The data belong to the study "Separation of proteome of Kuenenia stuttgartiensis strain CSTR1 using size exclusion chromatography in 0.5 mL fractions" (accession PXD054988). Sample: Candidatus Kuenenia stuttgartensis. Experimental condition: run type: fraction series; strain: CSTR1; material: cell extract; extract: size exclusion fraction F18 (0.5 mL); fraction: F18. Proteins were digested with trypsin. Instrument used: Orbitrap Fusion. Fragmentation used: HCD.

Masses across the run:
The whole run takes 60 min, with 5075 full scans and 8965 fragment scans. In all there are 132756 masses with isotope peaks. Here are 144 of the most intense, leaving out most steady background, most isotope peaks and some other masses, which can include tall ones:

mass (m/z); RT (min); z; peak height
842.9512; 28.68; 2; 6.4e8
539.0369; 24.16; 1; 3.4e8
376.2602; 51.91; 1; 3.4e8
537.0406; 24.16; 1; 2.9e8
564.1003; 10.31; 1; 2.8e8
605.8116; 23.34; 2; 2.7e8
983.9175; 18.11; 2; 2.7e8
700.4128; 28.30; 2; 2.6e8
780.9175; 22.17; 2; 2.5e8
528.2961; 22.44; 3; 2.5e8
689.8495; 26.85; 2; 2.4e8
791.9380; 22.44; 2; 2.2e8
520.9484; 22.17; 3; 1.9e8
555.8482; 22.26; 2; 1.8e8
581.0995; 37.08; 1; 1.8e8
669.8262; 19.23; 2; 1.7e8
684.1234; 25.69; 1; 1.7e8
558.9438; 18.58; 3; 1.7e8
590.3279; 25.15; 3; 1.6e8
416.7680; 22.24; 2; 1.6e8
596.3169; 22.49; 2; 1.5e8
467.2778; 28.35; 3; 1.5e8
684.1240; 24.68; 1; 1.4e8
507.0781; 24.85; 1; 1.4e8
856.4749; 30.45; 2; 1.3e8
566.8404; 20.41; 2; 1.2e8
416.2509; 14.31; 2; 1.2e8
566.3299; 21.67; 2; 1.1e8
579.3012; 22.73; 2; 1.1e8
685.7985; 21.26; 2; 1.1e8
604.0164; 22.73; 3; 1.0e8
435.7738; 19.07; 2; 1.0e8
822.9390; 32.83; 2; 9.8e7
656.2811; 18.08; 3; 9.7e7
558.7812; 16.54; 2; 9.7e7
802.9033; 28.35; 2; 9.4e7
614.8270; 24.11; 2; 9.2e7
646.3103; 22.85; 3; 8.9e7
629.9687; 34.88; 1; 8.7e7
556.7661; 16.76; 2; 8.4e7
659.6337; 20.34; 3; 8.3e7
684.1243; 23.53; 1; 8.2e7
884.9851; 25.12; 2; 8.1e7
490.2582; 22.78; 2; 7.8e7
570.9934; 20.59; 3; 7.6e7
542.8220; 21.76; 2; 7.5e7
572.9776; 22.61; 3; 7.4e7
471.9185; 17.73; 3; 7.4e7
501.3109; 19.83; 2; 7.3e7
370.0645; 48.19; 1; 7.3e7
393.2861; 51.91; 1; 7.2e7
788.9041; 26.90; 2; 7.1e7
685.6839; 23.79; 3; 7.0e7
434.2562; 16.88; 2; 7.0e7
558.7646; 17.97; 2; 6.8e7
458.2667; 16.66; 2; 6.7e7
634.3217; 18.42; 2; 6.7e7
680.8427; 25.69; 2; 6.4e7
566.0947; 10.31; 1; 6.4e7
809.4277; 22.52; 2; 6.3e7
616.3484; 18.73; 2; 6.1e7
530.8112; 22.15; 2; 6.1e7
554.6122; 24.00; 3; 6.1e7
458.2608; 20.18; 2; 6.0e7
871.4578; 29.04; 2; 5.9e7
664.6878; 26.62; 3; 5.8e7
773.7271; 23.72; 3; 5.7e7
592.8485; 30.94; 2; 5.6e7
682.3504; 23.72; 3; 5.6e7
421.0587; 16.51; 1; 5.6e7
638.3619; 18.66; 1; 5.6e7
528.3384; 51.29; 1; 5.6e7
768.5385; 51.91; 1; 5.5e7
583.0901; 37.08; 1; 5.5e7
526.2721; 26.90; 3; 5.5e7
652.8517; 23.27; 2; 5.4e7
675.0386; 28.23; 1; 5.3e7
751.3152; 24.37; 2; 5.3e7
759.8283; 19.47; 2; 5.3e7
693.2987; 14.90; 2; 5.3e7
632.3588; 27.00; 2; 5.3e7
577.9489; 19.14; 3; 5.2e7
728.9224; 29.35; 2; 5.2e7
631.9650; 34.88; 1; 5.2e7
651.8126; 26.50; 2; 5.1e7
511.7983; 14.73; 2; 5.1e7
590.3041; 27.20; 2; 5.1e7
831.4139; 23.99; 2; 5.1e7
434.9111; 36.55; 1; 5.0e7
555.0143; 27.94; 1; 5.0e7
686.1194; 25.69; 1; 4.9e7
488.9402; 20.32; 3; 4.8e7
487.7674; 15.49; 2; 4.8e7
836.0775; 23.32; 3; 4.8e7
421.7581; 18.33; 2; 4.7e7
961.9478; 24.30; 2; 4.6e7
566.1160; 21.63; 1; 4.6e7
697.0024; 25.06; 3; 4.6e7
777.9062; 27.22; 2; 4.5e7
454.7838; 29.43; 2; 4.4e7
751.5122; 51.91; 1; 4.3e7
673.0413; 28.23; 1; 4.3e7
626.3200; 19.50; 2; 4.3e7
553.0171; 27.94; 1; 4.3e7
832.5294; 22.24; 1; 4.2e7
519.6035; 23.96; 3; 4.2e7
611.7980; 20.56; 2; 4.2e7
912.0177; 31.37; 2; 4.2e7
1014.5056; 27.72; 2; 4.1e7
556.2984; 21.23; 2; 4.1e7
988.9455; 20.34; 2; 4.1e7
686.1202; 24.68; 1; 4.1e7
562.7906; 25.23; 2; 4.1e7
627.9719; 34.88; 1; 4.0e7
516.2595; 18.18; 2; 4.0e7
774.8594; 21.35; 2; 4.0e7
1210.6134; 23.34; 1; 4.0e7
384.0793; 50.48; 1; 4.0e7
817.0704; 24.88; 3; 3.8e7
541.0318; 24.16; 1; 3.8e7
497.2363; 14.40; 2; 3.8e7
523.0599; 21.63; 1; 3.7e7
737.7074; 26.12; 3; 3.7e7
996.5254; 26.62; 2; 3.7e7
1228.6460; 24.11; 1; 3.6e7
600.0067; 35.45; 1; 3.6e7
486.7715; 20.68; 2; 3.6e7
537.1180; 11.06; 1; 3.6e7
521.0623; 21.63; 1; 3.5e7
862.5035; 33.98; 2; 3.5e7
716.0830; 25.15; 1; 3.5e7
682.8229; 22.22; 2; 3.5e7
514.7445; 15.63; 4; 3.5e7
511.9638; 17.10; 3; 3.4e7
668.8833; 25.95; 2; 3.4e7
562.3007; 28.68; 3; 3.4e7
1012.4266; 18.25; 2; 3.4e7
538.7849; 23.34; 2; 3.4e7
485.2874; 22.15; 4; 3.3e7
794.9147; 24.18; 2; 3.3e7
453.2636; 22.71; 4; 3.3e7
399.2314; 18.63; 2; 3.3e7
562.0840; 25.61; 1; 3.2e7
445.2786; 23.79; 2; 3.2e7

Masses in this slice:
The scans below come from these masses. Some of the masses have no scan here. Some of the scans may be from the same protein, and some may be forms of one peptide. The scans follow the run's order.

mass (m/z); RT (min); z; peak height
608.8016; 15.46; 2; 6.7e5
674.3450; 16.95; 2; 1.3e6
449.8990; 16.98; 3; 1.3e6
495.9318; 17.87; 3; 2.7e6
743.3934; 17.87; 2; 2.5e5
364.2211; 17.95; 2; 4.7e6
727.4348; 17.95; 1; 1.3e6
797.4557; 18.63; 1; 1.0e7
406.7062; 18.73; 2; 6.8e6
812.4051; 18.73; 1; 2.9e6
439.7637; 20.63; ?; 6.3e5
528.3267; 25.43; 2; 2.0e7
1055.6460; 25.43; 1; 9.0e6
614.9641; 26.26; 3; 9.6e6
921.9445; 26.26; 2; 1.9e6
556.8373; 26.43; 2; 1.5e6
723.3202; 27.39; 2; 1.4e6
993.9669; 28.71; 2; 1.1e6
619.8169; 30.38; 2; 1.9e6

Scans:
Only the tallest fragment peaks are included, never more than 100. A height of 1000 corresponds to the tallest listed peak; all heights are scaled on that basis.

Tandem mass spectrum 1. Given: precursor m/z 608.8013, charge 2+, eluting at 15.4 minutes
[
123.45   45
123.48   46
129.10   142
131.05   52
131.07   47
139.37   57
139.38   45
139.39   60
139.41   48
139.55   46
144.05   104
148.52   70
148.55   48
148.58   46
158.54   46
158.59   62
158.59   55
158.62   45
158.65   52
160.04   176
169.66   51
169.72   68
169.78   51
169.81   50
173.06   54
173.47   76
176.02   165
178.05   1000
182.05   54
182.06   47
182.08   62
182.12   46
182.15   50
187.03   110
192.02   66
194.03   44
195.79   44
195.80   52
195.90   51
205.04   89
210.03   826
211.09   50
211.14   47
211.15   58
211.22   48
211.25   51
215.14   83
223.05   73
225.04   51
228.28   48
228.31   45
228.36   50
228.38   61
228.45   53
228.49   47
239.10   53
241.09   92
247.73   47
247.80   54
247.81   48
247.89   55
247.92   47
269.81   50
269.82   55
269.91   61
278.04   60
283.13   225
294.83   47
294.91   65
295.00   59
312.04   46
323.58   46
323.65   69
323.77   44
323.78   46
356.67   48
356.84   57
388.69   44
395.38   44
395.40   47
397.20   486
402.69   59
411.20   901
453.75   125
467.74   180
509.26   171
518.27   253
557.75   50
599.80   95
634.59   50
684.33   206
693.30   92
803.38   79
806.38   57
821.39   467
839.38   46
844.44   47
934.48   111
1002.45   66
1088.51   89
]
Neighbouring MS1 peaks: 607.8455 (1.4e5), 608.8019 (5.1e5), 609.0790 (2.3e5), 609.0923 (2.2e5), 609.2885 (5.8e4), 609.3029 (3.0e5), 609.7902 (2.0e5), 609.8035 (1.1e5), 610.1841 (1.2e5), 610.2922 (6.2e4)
Top hit: KPNTGEGHITY
Reliability: 0.99
Source protein: Small heat shock protein-like protein (hsp_3, A0A2C9CGA0, Kuenenia stuttgartiensis)
Fragment ions: {"y1": 182.08, "y2": 283.13, "y7^2": 388.69, "b8-17^2": 402.69, "b8^2": 411.20, "b9^2": 467.74, "b10-18^2": 509.26, "b10^2": 518.27, "precursor-18^2": 599.80, "b7": 684.33, "b8-18": 803.38, "b8": 821.39, "b9": 934.48, "y10": 1088.51}

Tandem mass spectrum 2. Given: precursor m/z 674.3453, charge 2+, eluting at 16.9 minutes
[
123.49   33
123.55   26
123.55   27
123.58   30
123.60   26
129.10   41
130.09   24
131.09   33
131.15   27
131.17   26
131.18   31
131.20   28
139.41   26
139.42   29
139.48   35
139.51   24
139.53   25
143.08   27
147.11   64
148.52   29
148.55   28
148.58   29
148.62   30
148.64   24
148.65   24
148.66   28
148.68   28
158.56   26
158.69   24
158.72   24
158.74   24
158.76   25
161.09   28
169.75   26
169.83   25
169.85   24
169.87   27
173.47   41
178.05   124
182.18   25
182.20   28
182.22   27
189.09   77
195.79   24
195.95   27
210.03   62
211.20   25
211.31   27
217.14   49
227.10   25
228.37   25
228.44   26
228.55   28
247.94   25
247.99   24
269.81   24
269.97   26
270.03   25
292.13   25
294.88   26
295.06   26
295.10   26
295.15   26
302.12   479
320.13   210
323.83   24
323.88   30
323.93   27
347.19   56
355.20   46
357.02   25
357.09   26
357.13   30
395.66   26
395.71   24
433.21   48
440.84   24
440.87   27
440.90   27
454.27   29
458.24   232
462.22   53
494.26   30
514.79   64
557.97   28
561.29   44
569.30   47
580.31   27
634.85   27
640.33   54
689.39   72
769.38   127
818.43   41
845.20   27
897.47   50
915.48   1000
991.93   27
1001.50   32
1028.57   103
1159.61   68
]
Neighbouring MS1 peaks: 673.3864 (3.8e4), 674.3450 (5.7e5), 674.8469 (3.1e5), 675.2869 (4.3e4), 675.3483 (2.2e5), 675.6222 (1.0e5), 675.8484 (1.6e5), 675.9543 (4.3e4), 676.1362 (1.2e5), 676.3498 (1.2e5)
Top hit: STMLPEKVDAEK
Reliability: 0.99
Source protein: Small heat shock protein-like protein (hsp_3, A0A2C9CGA0, Kuenenia stuttgartiensis)
Fragment ions: {"y1-18": 129.10, "y1-17": 130.09, "y1": 147.11, "a2": 161.09, "b2": 189.09, "int(PE)": 227.10, "a3": 292.13, "b3-18": 302.12, "b3": 320.13, "y3": 347.19, "int(PEK)": 355.20, "b4": 433.21, "int(PEKV)": 454.27, "y8^2": 458.24, "y4": 462.22, "y9^2": 514.79, "y5": 561.29, "int(PEKVD)": 569.30, "y10^2": 580.31, "int(PEKVDA)": 640.33, "y6": 689.39, "y7": 818.43, "y8-18": 897.47, "y8": 915.48, "b9": 1001.50, "y9": 1028.57, "y10": 1159.61}

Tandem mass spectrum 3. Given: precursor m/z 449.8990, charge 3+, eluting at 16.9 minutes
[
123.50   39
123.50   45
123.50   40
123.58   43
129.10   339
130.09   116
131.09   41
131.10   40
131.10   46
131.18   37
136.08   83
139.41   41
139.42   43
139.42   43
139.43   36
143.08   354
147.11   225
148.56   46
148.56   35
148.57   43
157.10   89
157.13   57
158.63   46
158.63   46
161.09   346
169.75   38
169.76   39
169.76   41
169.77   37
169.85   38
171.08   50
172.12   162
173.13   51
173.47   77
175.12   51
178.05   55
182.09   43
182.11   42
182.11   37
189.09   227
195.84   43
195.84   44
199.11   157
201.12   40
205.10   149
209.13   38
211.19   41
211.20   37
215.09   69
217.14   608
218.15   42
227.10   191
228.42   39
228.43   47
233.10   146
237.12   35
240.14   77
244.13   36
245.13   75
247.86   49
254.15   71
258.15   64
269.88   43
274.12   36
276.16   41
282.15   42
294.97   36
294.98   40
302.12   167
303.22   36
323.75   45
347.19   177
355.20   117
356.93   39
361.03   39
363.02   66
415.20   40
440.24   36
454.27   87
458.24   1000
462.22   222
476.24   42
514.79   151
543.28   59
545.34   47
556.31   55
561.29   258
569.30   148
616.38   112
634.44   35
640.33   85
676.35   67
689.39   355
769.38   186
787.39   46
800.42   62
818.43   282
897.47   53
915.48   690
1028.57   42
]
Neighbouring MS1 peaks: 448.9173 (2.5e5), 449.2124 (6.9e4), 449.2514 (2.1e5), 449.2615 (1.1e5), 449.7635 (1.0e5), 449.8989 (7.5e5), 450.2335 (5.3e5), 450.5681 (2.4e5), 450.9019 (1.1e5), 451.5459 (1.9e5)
Same neutral mass as scan 2, at another charge and at about the same time. Recurring here: that scan's y4, y5, y6, y7, y8, y8^2, y9 and y9^2.
Top hit: STMLPEKVDAEK
Reliability: 0.99
Source protein: Small heat shock protein-like protein (hsp_3, A0A2C9CGA0, Kuenenia stuttgartiensis)
Fragment ions: {"y1-18": 129.10, "y1-17": 130.09, "y1": 147.11, "a2": 161.09, "b2-18": 171.08, "b2": 189.09, "int(PE-28)": 199.11, "int(TM-28)": 205.10, "int(TM-18)": 215.09, "int(ML-28)": 217.14, "int(PE)": 227.10, "int(TM)": 233.10, "int(ML)": 245.13, "y2-18": 258.15, "y2": 276.16, "b3-18": 302.12, "y3": 347.19, "int(PEK)": 355.20, "b4-18": 415.20, "int(PEKV)": 454.27, "y8^2": 458.24, "y4": 462.22, "y9^2": 514.79, "y5-18": 543.28, "y5": 561.29, "int(PEKVD)": 569.30, "int(PEKVDA)": 640.33, "y6": 689.39, "y7-18": 800.42, "y7": 818.43, "y8-18": 897.47, "y8": 915.48, "y9": 1028.57}

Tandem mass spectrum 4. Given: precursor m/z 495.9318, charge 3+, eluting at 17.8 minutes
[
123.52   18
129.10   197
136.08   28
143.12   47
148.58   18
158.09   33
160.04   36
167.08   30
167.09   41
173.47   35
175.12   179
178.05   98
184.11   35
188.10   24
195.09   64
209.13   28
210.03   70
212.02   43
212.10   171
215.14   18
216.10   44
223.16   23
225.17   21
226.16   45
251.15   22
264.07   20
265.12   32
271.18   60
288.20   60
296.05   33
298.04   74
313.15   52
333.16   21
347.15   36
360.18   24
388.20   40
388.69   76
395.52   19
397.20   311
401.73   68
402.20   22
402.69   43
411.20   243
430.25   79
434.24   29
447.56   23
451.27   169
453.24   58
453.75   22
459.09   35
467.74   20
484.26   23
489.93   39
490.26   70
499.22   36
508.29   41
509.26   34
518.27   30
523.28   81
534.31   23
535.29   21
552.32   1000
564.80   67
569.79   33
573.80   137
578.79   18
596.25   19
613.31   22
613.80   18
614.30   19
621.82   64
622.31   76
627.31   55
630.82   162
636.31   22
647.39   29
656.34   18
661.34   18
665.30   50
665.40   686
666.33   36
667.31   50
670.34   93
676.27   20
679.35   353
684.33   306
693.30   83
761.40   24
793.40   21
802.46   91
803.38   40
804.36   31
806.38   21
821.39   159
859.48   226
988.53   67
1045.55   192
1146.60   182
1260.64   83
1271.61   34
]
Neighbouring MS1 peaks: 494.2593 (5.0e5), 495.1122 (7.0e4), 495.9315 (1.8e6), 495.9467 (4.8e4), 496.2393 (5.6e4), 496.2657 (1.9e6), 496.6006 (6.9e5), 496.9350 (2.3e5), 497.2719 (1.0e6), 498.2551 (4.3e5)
Compared with scan 1, the neutral mass is about 269.19 Da heavier. Shared peaks include that scan's b7, b8, b8^2, b9^2 and b10^2. Moved by the same mass, divided by the ion's charge: that scan's y1 to 451.27 (y3 here), y2 to 552.32 (y4 here), y7^2 to 523.28 (y9^2 here).
Top hit: KPNTGEGHITYLR
Reliability: 0.99
Source protein: Small heat shock protein-like protein (hsp_3, A0A2C9CGA0, Kuenenia stuttgartiensis)
Fragment ions: {"Imm-Y": 136.08, "y1-17": 158.09, "int(GH-28)": 167.09, "y1": 175.12, "int(PN-28)": 184.11, "int(NT-28)": 188.10, "int(GH)": 195.09, "b2-17": 209.13, "int(PN)": 212.10, "int(IT)": 215.14, "int(NT)": 216.10, "int(HI-28)": 223.16, "b2": 226.16, "int(HI)": 251.15, "int(TY)": 265.12, "y2-17": 271.18, "y2": 288.20, "int(PNT)": 313.15, "y6^2": 401.73, "b8-18^2": 402.20, "b8-17^2": 402.69, "b8^2": 411.20, "y7^2": 430.25, "y3-17": 434.24, "y3": 451.27, "y12^3": 453.24, "b9^2": 467.74, "precursor-18^3": 489.93, "precursor-17^3": 490.26, "int(PNTGE)": 499.22, "b10-18^2": 509.26, "b10^2": 518.27, "y9^2": 523.28, "y4-18": 534.31, "y4-17": 535.29, "y4": 552.32, "y10-18^2": 564.80, "y10^2": 573.80, "y11-18^2": 621.82, "y11-17^2": 622.31, "b6": 627.31, "y11^2": 630.82, "y5-18": 647.39, "b12^2": 656.34, "y5": 665.40, "b7-18": 666.33, "b7-17": 667.31, "y12-18^2": 670.34, "y12^2": 679.35, "b7": 684.33, "a8": 793.40, "y6": 802.46, "b8-18": 803.38, "b8-17": 804.36, "b8": 821.39, "y7": 859.48, "y8": 988.53, "y9": 1045.55, "y10": 1146.60, "y11": 1260.64}

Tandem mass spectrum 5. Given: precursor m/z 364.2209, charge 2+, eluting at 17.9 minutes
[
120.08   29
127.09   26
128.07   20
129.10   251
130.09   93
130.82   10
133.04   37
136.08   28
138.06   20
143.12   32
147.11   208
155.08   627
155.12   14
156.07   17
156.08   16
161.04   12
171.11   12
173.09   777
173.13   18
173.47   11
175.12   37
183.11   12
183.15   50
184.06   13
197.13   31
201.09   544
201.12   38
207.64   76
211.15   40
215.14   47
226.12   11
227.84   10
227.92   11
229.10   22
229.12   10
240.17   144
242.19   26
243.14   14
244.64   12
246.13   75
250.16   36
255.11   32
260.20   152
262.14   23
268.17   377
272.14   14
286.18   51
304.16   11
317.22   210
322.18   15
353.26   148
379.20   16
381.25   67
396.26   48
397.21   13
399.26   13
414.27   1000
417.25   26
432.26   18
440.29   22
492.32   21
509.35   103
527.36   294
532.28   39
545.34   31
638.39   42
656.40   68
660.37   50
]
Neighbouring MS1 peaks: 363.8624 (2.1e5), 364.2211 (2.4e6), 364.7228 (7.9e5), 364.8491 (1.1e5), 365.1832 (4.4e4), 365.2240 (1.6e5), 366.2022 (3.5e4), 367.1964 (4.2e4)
Top hit: AELPGIK
Reliability: 0.99
Source protein: Small heat shock protein-like protein (hsp_3, A0A2C9CGA0, Kuenenia stuttgartiensis)
Fragment ions: {"int(PG-28)": 127.09, "y1-18": 129.10, "y1-17": 130.09, "int(GI-28)": 143.12, "y1": 147.11, "int(PG)": 155.08, "int(GI)": 171.11, "a2": 173.09, "int(LP-28)": 183.15, "b2": 201.09, "y4^2": 207.64, "int(LP)": 211.15, "int(EL-28)": 215.14, "y2-18": 242.19, "int(EL)": 243.14, "y2": 260.20, "int(LPG)": 268.17, "a3": 286.18, "y3": 317.22, "int(LPGI)": 381.25, "y4-18": 396.26, "int(ELPG)": 397.21, "y4": 414.27, "y5": 527.36, "y6-18": 638.39, "y6": 656.40}

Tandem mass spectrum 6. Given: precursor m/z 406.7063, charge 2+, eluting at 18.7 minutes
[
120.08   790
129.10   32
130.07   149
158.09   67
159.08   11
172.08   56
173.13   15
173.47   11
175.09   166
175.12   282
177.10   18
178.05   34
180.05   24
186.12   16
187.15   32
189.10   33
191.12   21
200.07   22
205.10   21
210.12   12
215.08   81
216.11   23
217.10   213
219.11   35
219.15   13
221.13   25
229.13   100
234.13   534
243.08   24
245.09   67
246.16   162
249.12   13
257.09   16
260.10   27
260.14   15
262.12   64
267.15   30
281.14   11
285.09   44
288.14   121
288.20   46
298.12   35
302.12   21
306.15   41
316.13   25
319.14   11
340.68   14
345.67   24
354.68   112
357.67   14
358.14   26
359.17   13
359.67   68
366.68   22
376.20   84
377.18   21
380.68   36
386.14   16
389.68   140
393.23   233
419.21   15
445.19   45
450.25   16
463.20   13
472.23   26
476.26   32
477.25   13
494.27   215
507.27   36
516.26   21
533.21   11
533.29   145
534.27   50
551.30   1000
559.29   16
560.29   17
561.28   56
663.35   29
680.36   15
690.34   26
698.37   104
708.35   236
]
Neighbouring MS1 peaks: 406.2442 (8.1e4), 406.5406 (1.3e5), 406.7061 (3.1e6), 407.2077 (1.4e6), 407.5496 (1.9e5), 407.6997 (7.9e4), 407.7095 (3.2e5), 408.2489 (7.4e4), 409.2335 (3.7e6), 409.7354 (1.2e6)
Top hit: NFGTFAR
Reliability: 0.99
Source protein: Small heat shock protein-like protein (hsp_3, A0A2C9CGA0, Kuenenia stuttgartiensis)
Fragment ions: {"Imm-F": 120.08, "y1-17": 158.09, "int(GT)": 159.08, "y1": 175.12, "int(FG-28)": 177.10, "int(FA-28)": 191.12, "int(FG)": 205.10, "int(FA)": 219.11, "int(TF-28)": 221.13, "y2-17": 229.13, "a2": 234.13, "b2-17": 245.09, "y2": 246.16, "int(TF)": 249.12, "b2": 262.12, "y5-18^2": 267.15, "int(FGT-18)": 288.14, "b3-17": 302.12, "int(FGT)": 306.15, "b3": 319.14, "y6-18^2": 340.68, "y3-17": 376.20, "int(GTFA)": 377.18, "y3": 393.23, "y4-18": 476.26, "y4-17": 477.25, "y4": 494.27, "y5-18": 533.29, "y5-17": 534.27, "y5": 551.30, "y6-18": 680.36, "y6": 698.37}

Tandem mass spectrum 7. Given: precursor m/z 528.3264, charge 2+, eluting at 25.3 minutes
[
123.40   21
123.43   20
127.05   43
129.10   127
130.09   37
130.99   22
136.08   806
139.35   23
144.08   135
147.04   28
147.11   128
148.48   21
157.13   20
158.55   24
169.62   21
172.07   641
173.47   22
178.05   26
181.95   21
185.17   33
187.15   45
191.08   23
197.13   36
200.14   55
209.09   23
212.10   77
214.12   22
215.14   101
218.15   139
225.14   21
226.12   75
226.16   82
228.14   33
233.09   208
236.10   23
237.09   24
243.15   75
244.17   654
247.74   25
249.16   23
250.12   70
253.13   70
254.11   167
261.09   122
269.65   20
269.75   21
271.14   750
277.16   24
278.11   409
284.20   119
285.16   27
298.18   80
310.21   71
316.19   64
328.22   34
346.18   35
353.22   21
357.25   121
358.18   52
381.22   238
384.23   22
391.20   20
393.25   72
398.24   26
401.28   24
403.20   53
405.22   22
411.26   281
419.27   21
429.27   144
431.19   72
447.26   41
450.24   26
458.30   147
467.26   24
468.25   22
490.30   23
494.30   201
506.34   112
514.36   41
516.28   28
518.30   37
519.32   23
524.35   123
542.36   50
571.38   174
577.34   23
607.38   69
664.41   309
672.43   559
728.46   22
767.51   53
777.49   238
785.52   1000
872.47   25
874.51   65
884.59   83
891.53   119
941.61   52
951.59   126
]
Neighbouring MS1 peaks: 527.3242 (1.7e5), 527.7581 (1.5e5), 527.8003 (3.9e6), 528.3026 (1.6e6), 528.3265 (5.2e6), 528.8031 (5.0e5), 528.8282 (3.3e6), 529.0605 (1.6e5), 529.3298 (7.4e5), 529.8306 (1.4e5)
Top hit: NGVLTITLPK
Reliability: 0.99
Source protein: Small heat shock protein-like protein (hsp_3, A0A2C9CGA0, Kuenenia stuttgartiensis)
Fragment ions: {"y1-18": 129.10, "y1-17": 130.09, "a2": 144.08, "y1": 147.11, "b2": 172.07, "int(LT-28)": 187.15, "int(LT-18)": 197.13, "int(LT)": 215.14, "y2-18": 226.16, "a3": 243.15, "y2": 244.17, "b3-18": 253.13, "b3-17": 254.11, "b3": 271.14, "int(TIT-18)": 298.18, "int(LTI-18)": 310.21, "int(TIT)": 316.19, "int(LTI)": 328.22, "y3": 357.25, "b4": 384.23, "int(LTIT)": 429.27, "y4": 458.30, "b5-18": 467.26, "b5-17": 468.25, "precursor-18^2": 519.32, "y5": 571.38, "y6": 672.43, "y7-18": 767.51, "y7": 785.52, "y8": 884.59, "b9-18": 891.53, "y9": 941.61}
Probable second peptide in the scan: YNLGILYAK, charge 2, m/z 527.80; its peaks: y2 218.15, b2 278.11, y3 381.22, b3 391.20, y4 494.30, y5 607.38, y6 664.41, y7 777.49

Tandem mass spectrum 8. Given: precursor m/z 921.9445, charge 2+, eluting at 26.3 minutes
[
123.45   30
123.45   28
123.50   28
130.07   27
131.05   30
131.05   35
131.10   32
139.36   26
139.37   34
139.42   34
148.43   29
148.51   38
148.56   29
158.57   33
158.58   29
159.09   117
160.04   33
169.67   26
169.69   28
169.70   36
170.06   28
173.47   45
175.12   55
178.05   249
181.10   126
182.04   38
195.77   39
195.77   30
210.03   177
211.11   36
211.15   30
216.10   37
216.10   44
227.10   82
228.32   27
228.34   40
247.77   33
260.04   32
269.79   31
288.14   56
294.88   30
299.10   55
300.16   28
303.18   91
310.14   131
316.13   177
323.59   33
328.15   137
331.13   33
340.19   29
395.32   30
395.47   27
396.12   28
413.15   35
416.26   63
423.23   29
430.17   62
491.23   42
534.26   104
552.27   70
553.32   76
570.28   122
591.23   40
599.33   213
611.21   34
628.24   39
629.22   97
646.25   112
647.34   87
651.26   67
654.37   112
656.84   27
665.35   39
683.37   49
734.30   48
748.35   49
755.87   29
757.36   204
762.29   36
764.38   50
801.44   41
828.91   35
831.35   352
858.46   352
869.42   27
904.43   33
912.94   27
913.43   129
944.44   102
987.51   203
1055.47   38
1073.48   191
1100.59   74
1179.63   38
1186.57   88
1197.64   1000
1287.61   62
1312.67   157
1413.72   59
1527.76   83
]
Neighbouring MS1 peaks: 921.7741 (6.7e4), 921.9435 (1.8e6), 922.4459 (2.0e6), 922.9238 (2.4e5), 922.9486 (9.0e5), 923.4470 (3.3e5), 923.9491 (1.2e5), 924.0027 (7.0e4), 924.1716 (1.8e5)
Top hit: WENTDPLEGFTHIQR
Reliability: 0.99
Source protein: Small heat shock protein-like protein (hsp_3, A0A2C9CGA0, Kuenenia stuttgartiensis)
Fragment ions: {"Imm-W": 159.09, "y1": 175.12, "int(PL)": 211.15, "int(NT)": 216.10, "a2": 288.14, "int(LEG)": 300.16, "y2": 303.18, "b2": 316.13, "int(NTD)": 331.13, "int(PLE)": 340.19, "b3-17": 413.15, "y3": 416.26, "b3": 430.17, "y4": 553.32, "y10^2": 599.33, "b5-18": 628.24, "b5-17": 629.22, "b5": 646.25, "y5": 654.37, "y11^2": 656.84, "y13-17^2": 755.87, "y13^2": 764.38, "y6": 801.44, "y14^2": 828.91, "y7": 858.46, "precursor-18^2": 912.94, "precursor-17^2": 913.43, "y8": 987.51, "y9": 1100.59, "y10-18": 1179.63, "y10": 1197.64, "y11": 1312.67, "y12": 1413.72, "y13": 1527.76}

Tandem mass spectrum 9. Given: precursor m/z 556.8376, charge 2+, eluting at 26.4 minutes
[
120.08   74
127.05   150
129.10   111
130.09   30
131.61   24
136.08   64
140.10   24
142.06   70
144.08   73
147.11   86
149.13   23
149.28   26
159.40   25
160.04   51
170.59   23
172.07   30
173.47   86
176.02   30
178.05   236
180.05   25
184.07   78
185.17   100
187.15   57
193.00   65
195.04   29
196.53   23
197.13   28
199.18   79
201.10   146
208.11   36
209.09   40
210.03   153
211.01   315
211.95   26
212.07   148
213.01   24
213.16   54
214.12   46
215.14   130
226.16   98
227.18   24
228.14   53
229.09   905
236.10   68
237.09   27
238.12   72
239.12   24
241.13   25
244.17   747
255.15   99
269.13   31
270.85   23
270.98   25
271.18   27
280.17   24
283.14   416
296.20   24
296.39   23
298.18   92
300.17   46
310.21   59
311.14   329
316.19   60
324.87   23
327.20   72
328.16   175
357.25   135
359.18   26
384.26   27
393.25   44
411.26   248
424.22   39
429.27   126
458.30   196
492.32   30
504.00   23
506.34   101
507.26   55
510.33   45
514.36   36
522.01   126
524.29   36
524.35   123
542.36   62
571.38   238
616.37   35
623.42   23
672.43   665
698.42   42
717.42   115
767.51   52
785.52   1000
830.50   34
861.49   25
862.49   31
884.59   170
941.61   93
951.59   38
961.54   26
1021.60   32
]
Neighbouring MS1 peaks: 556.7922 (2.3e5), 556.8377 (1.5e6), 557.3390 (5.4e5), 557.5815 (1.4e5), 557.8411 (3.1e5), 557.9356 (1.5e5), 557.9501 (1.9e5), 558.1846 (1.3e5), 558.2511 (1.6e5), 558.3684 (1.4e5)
Relative to scan 7, this peptide measures about 57.02 Da heavier. Recurring here: that scan's y2, y3, y4, y5, y6, y7, y8 and y9. Moved by the same mass: scan 7's b2 to 229.09, b3 to 328.16.
Top hit: (+57.02)-NGVLTITLPK
Reliability: 0.75
Source protein: Small heat shock protein-like protein (hsp_3, A0A2C9CGA0, Kuenenia stuttgartiensis), if the peptide is right
Fragment ions: {"y1-18": 129.10, "y1-17": 130.09, "a1": 144.08, "y1": 147.11, "b1": 172.07, "int(VL-28)": 185.17, "int(LT-28)": 187.15, "int(LT-18)": 197.13, "a2": 201.10, "b2-17": 212.07, "int(VL)": 213.16, "int(LT)": 215.14, "y2-18": 226.16, "b2": 229.09, "y2": 244.17, "int(TIT-18)": 298.18, "a3": 300.17, "b3-17": 311.14, "int(TIT)": 316.19, "b3": 328.16, "y3": 357.25, "y7-18^2": 384.26, "b4-17": 424.22, "int(LTIT)": 429.27, "y4": 458.30, "b5-18": 524.29, "y5": 571.38, "y6": 672.43, "y7-18": 767.51, "y7": 785.52, "y8": 884.59, "y9": 941.61}

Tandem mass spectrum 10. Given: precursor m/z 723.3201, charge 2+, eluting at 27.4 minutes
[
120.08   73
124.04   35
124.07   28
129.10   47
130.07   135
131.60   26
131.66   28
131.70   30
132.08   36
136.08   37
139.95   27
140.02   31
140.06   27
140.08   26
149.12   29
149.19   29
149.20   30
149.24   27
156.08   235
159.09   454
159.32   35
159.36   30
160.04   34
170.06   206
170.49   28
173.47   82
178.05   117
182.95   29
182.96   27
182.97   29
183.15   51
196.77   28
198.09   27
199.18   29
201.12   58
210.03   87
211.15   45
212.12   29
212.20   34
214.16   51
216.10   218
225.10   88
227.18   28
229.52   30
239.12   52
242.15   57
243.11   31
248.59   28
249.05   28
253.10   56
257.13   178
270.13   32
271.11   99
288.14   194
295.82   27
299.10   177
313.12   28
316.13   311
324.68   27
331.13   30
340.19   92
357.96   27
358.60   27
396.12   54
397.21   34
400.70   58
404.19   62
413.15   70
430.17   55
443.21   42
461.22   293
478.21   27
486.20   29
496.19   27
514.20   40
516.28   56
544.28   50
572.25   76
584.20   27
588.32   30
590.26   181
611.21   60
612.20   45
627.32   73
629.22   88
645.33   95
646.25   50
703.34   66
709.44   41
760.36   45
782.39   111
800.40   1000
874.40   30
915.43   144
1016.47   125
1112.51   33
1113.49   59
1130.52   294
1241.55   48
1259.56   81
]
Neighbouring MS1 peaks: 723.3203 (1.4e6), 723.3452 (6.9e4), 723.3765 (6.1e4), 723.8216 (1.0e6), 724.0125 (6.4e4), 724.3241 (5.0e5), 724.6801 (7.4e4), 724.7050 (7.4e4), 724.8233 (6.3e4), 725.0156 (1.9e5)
Relative to scan 8, the neutral mass is about 397.25 Da lighter. The peaks in common include that scan's b2, b3 and b5. Moved by the same mass: scan 8's y4 to 156.08 (y1 here), y5 to 257.13 (y2 here), y6 to 404.19 (y3 here), y7 to 461.22 (y4 here), y8 to 590.26 (y5 here).
Top hit: WENTDPLEGFTH
Reliability: 0.99
Source protein: Small heat shock protein-like protein (hsp_3, A0A2C9CGA0, Kuenenia stuttgartiensis)
Fragment ions: {"Imm-F": 120.08, "y1": 156.08, "Imm-W": 159.09, "int(PL-28)": 183.15, "int(PL)": 211.15, "y2-18": 239.12, "y2": 257.13, "a2": 288.14, "int(NTD-18)": 313.12, "b2": 316.13, "int(NTD)": 331.13, "int(PLE)": 340.19, "int(PLEG)": 397.21, "y7^2": 400.70, "y3": 404.19, "b3-17": 413.15, "b3": 430.17, "y4-18": 443.21, "y4": 461.22, "b4-17": 514.20, "int(PLEGF)": 544.28, "y5-18": 572.25, "y5": 590.26, "b5-17": 629.22, "int(PLEGFT)": 645.33, "b5": 646.25, "y6": 703.34, "y7-18": 782.39, "y7": 800.40, "y8": 915.43, "y9": 1016.47, "y10-18": 1112.51, "y10-17": 1113.49, "y10": 1130.52, "y11-18": 1241.55, "y11": 1259.56}

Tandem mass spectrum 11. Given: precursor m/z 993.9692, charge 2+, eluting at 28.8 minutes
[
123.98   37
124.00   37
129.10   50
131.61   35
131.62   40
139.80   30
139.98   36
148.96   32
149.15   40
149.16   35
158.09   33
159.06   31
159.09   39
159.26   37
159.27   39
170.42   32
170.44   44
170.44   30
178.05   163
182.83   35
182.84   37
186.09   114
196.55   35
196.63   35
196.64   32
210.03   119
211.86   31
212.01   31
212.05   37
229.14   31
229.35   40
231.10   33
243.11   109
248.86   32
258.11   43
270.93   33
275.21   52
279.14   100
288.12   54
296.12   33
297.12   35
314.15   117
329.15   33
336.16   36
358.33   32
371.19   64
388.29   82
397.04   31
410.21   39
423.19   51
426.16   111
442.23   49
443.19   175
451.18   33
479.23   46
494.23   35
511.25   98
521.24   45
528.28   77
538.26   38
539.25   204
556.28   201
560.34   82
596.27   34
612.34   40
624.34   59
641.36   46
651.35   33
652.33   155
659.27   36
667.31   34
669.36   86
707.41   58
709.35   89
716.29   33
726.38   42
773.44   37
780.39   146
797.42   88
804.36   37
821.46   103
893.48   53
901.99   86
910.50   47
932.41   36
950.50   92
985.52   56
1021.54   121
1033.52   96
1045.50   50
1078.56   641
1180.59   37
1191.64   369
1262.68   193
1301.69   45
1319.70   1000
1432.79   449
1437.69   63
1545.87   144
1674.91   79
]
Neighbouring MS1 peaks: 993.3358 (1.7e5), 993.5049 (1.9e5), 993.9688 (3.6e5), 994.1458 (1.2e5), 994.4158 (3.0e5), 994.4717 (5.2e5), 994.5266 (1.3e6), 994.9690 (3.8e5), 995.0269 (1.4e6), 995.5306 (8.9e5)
Top hit: TEGYVGAEFPQMVVSMNK
Reliability: 0.90
Source protein: Small heat shock protein-like protein (hsp_3, A0A2C9CGA0, Kuenenia stuttgartiensis)
Fragment ions: {"y1-18": 129.10, "b2": 231.10, "b3": 288.12, "a4": 423.19, "b4": 451.18, "y4": 479.23, "y9": 1033.52, "y10": 1180.59, "y13": 1437.69}
Probable second peptide in the scan: NAGAELLGALGAENFGDIKK, charge 2, m/z 994.53; its peaks: b2 186.09, b3 243.11, y2 275.21, b4 314.15, y3 388.29, b5 443.19, b6 556.28, y5 560.34, b7 669.36, y6 707.41, b8 726.38, b9 797.42, y7 821.46, b10 910.50, y8 950.50, y9 1021.54, y10 1078.56, y11 1191.64, y12 1262.68, y13 1319.70, y14 1432.79, y15 1545.87, y16 1674.91

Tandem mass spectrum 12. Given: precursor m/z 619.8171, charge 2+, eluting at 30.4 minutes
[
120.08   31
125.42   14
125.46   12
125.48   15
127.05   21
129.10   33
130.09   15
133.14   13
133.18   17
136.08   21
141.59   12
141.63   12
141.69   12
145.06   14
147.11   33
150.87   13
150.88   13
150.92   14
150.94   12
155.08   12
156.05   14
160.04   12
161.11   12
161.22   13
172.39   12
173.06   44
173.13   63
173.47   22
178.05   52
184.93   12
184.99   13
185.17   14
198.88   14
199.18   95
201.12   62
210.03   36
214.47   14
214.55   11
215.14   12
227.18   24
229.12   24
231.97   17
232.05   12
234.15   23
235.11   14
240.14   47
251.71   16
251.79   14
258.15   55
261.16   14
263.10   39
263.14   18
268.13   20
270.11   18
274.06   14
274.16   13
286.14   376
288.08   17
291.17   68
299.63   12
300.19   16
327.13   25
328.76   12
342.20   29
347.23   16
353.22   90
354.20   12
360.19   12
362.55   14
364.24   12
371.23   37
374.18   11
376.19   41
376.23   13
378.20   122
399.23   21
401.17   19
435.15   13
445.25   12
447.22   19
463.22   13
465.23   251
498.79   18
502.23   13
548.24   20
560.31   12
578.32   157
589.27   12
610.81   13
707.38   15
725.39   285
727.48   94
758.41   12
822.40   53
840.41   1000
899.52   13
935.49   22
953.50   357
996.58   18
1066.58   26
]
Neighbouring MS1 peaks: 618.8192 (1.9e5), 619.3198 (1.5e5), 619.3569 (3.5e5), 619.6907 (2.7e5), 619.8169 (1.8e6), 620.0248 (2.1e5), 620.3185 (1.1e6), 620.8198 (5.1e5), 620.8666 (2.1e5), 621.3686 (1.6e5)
Top hit: GDLIDFLSSGSK
Reliability: 0.99
Source protein: Small heat shock protein-like protein (hsp_3, A0A2C9CGA0, Kuenenia stuttgartiensis)
Fragment ions: {"Imm-F": 120.08, "y1-18": 129.10, "y1-17": 130.09, "a2": 145.06, "y1": 147.11, "b2": 173.06, "int(LS-28)": 173.13, "int(LI-28)": 199.18, "int(LS)": 201.12, "int(LI)": 227.18, "int(DL)": 229.12, "y2": 234.15, "int(DF-28)": 235.11, "a3": 258.15, "int(FL)": 261.16, "int(DF)": 263.10, "b3-18": 268.13, "b3": 286.14, "y3": 291.17, "int(DLI)": 342.20, "y4-18": 360.19, "a4": 371.23, "int(IDF)": 376.19, "y4": 378.20, "b4": 399.23, "y5-18": 447.22, "int(DFLS)": 463.22, "y5": 465.23, "y6-18": 560.31, "y6": 578.32, "precursor-18^2": 610.81, "y7-18": 707.38, "y7": 725.39, "y8-18": 822.40, "y8": 840.41, "y9-18": 935.49, "y9": 953.50, "y10": 1066.58}

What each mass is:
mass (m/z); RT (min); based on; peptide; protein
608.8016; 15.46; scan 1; KPNTGEGHITY; Small heat shock protein-like protein (A0A2C9CGA0)
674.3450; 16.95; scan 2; STMLPEKVDAEK; Small heat shock protein-like protein (A0A2C9CGA0)
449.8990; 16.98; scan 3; STMLPEKVDAEK; Small heat shock protein-like protein (A0A2C9CGA0)
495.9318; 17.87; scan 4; KPNTGEGHITYLR; Small heat shock protein-like protein (A0A2C9CGA0)
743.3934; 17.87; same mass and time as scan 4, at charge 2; KPNTGEGHITYLR; Small heat shock protein-like protein (A0A2C9CGA0)
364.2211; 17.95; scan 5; AELPGIK; Small heat shock protein-like protein (A0A2C9CGA0)
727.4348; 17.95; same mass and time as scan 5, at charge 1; AELPGIK; Small heat shock protein-like protein (A0A2C9CGA0)
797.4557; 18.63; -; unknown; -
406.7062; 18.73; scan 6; NFGTFAR; Small heat shock protein-like protein (A0A2C9CGA0)
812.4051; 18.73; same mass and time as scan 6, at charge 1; NFGTFAR; Small heat shock protein-like protein (A0A2C9CGA0)
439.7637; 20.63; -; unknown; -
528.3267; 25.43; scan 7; NGVLTITLPK; Small heat shock protein-like protein (A0A2C9CGA0)
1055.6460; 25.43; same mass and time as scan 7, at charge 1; NGVLTITLPK; Small heat shock protein-like protein (A0A2C9CGA0)
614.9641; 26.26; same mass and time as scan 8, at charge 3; WENTDPLEGFTHIQR; Small heat shock protein-like protein (A0A2C9CGA0)
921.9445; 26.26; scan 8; WENTDPLEGFTHIQR; Small heat shock protein-like protein (A0A2C9CGA0)
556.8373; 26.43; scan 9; (+57.02)-NGVLTITLPK (uncertain); Small heat shock protein-like protein (A0A2C9CGA0), if the peptide is right
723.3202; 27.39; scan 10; WENTDPLEGFTH; Small heat shock protein-like protein (A0A2C9CGA0)
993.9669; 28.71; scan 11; TEGYVGAEFPQMVVSMNK; Small heat shock protein-like protein (A0A2C9CGA0)
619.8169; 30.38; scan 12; GDLIDFLSSGSK; Small heat shock protein-like protein (A0A2C9CGA0)

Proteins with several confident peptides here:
- Scans 1, 2, 3, 4, 5, 6, 7, 8, 10, 11 and 12: 10 peptides of Small heat shock protein-like protein (hsp_3, A0A2C9CGA0, Kuenenia stuttgartiensis). These scans cover residues 6-20, 23-52, 59-65, 85-97, 101-119 and 126-135 of its 149 residues. Scan 9 may belong here too.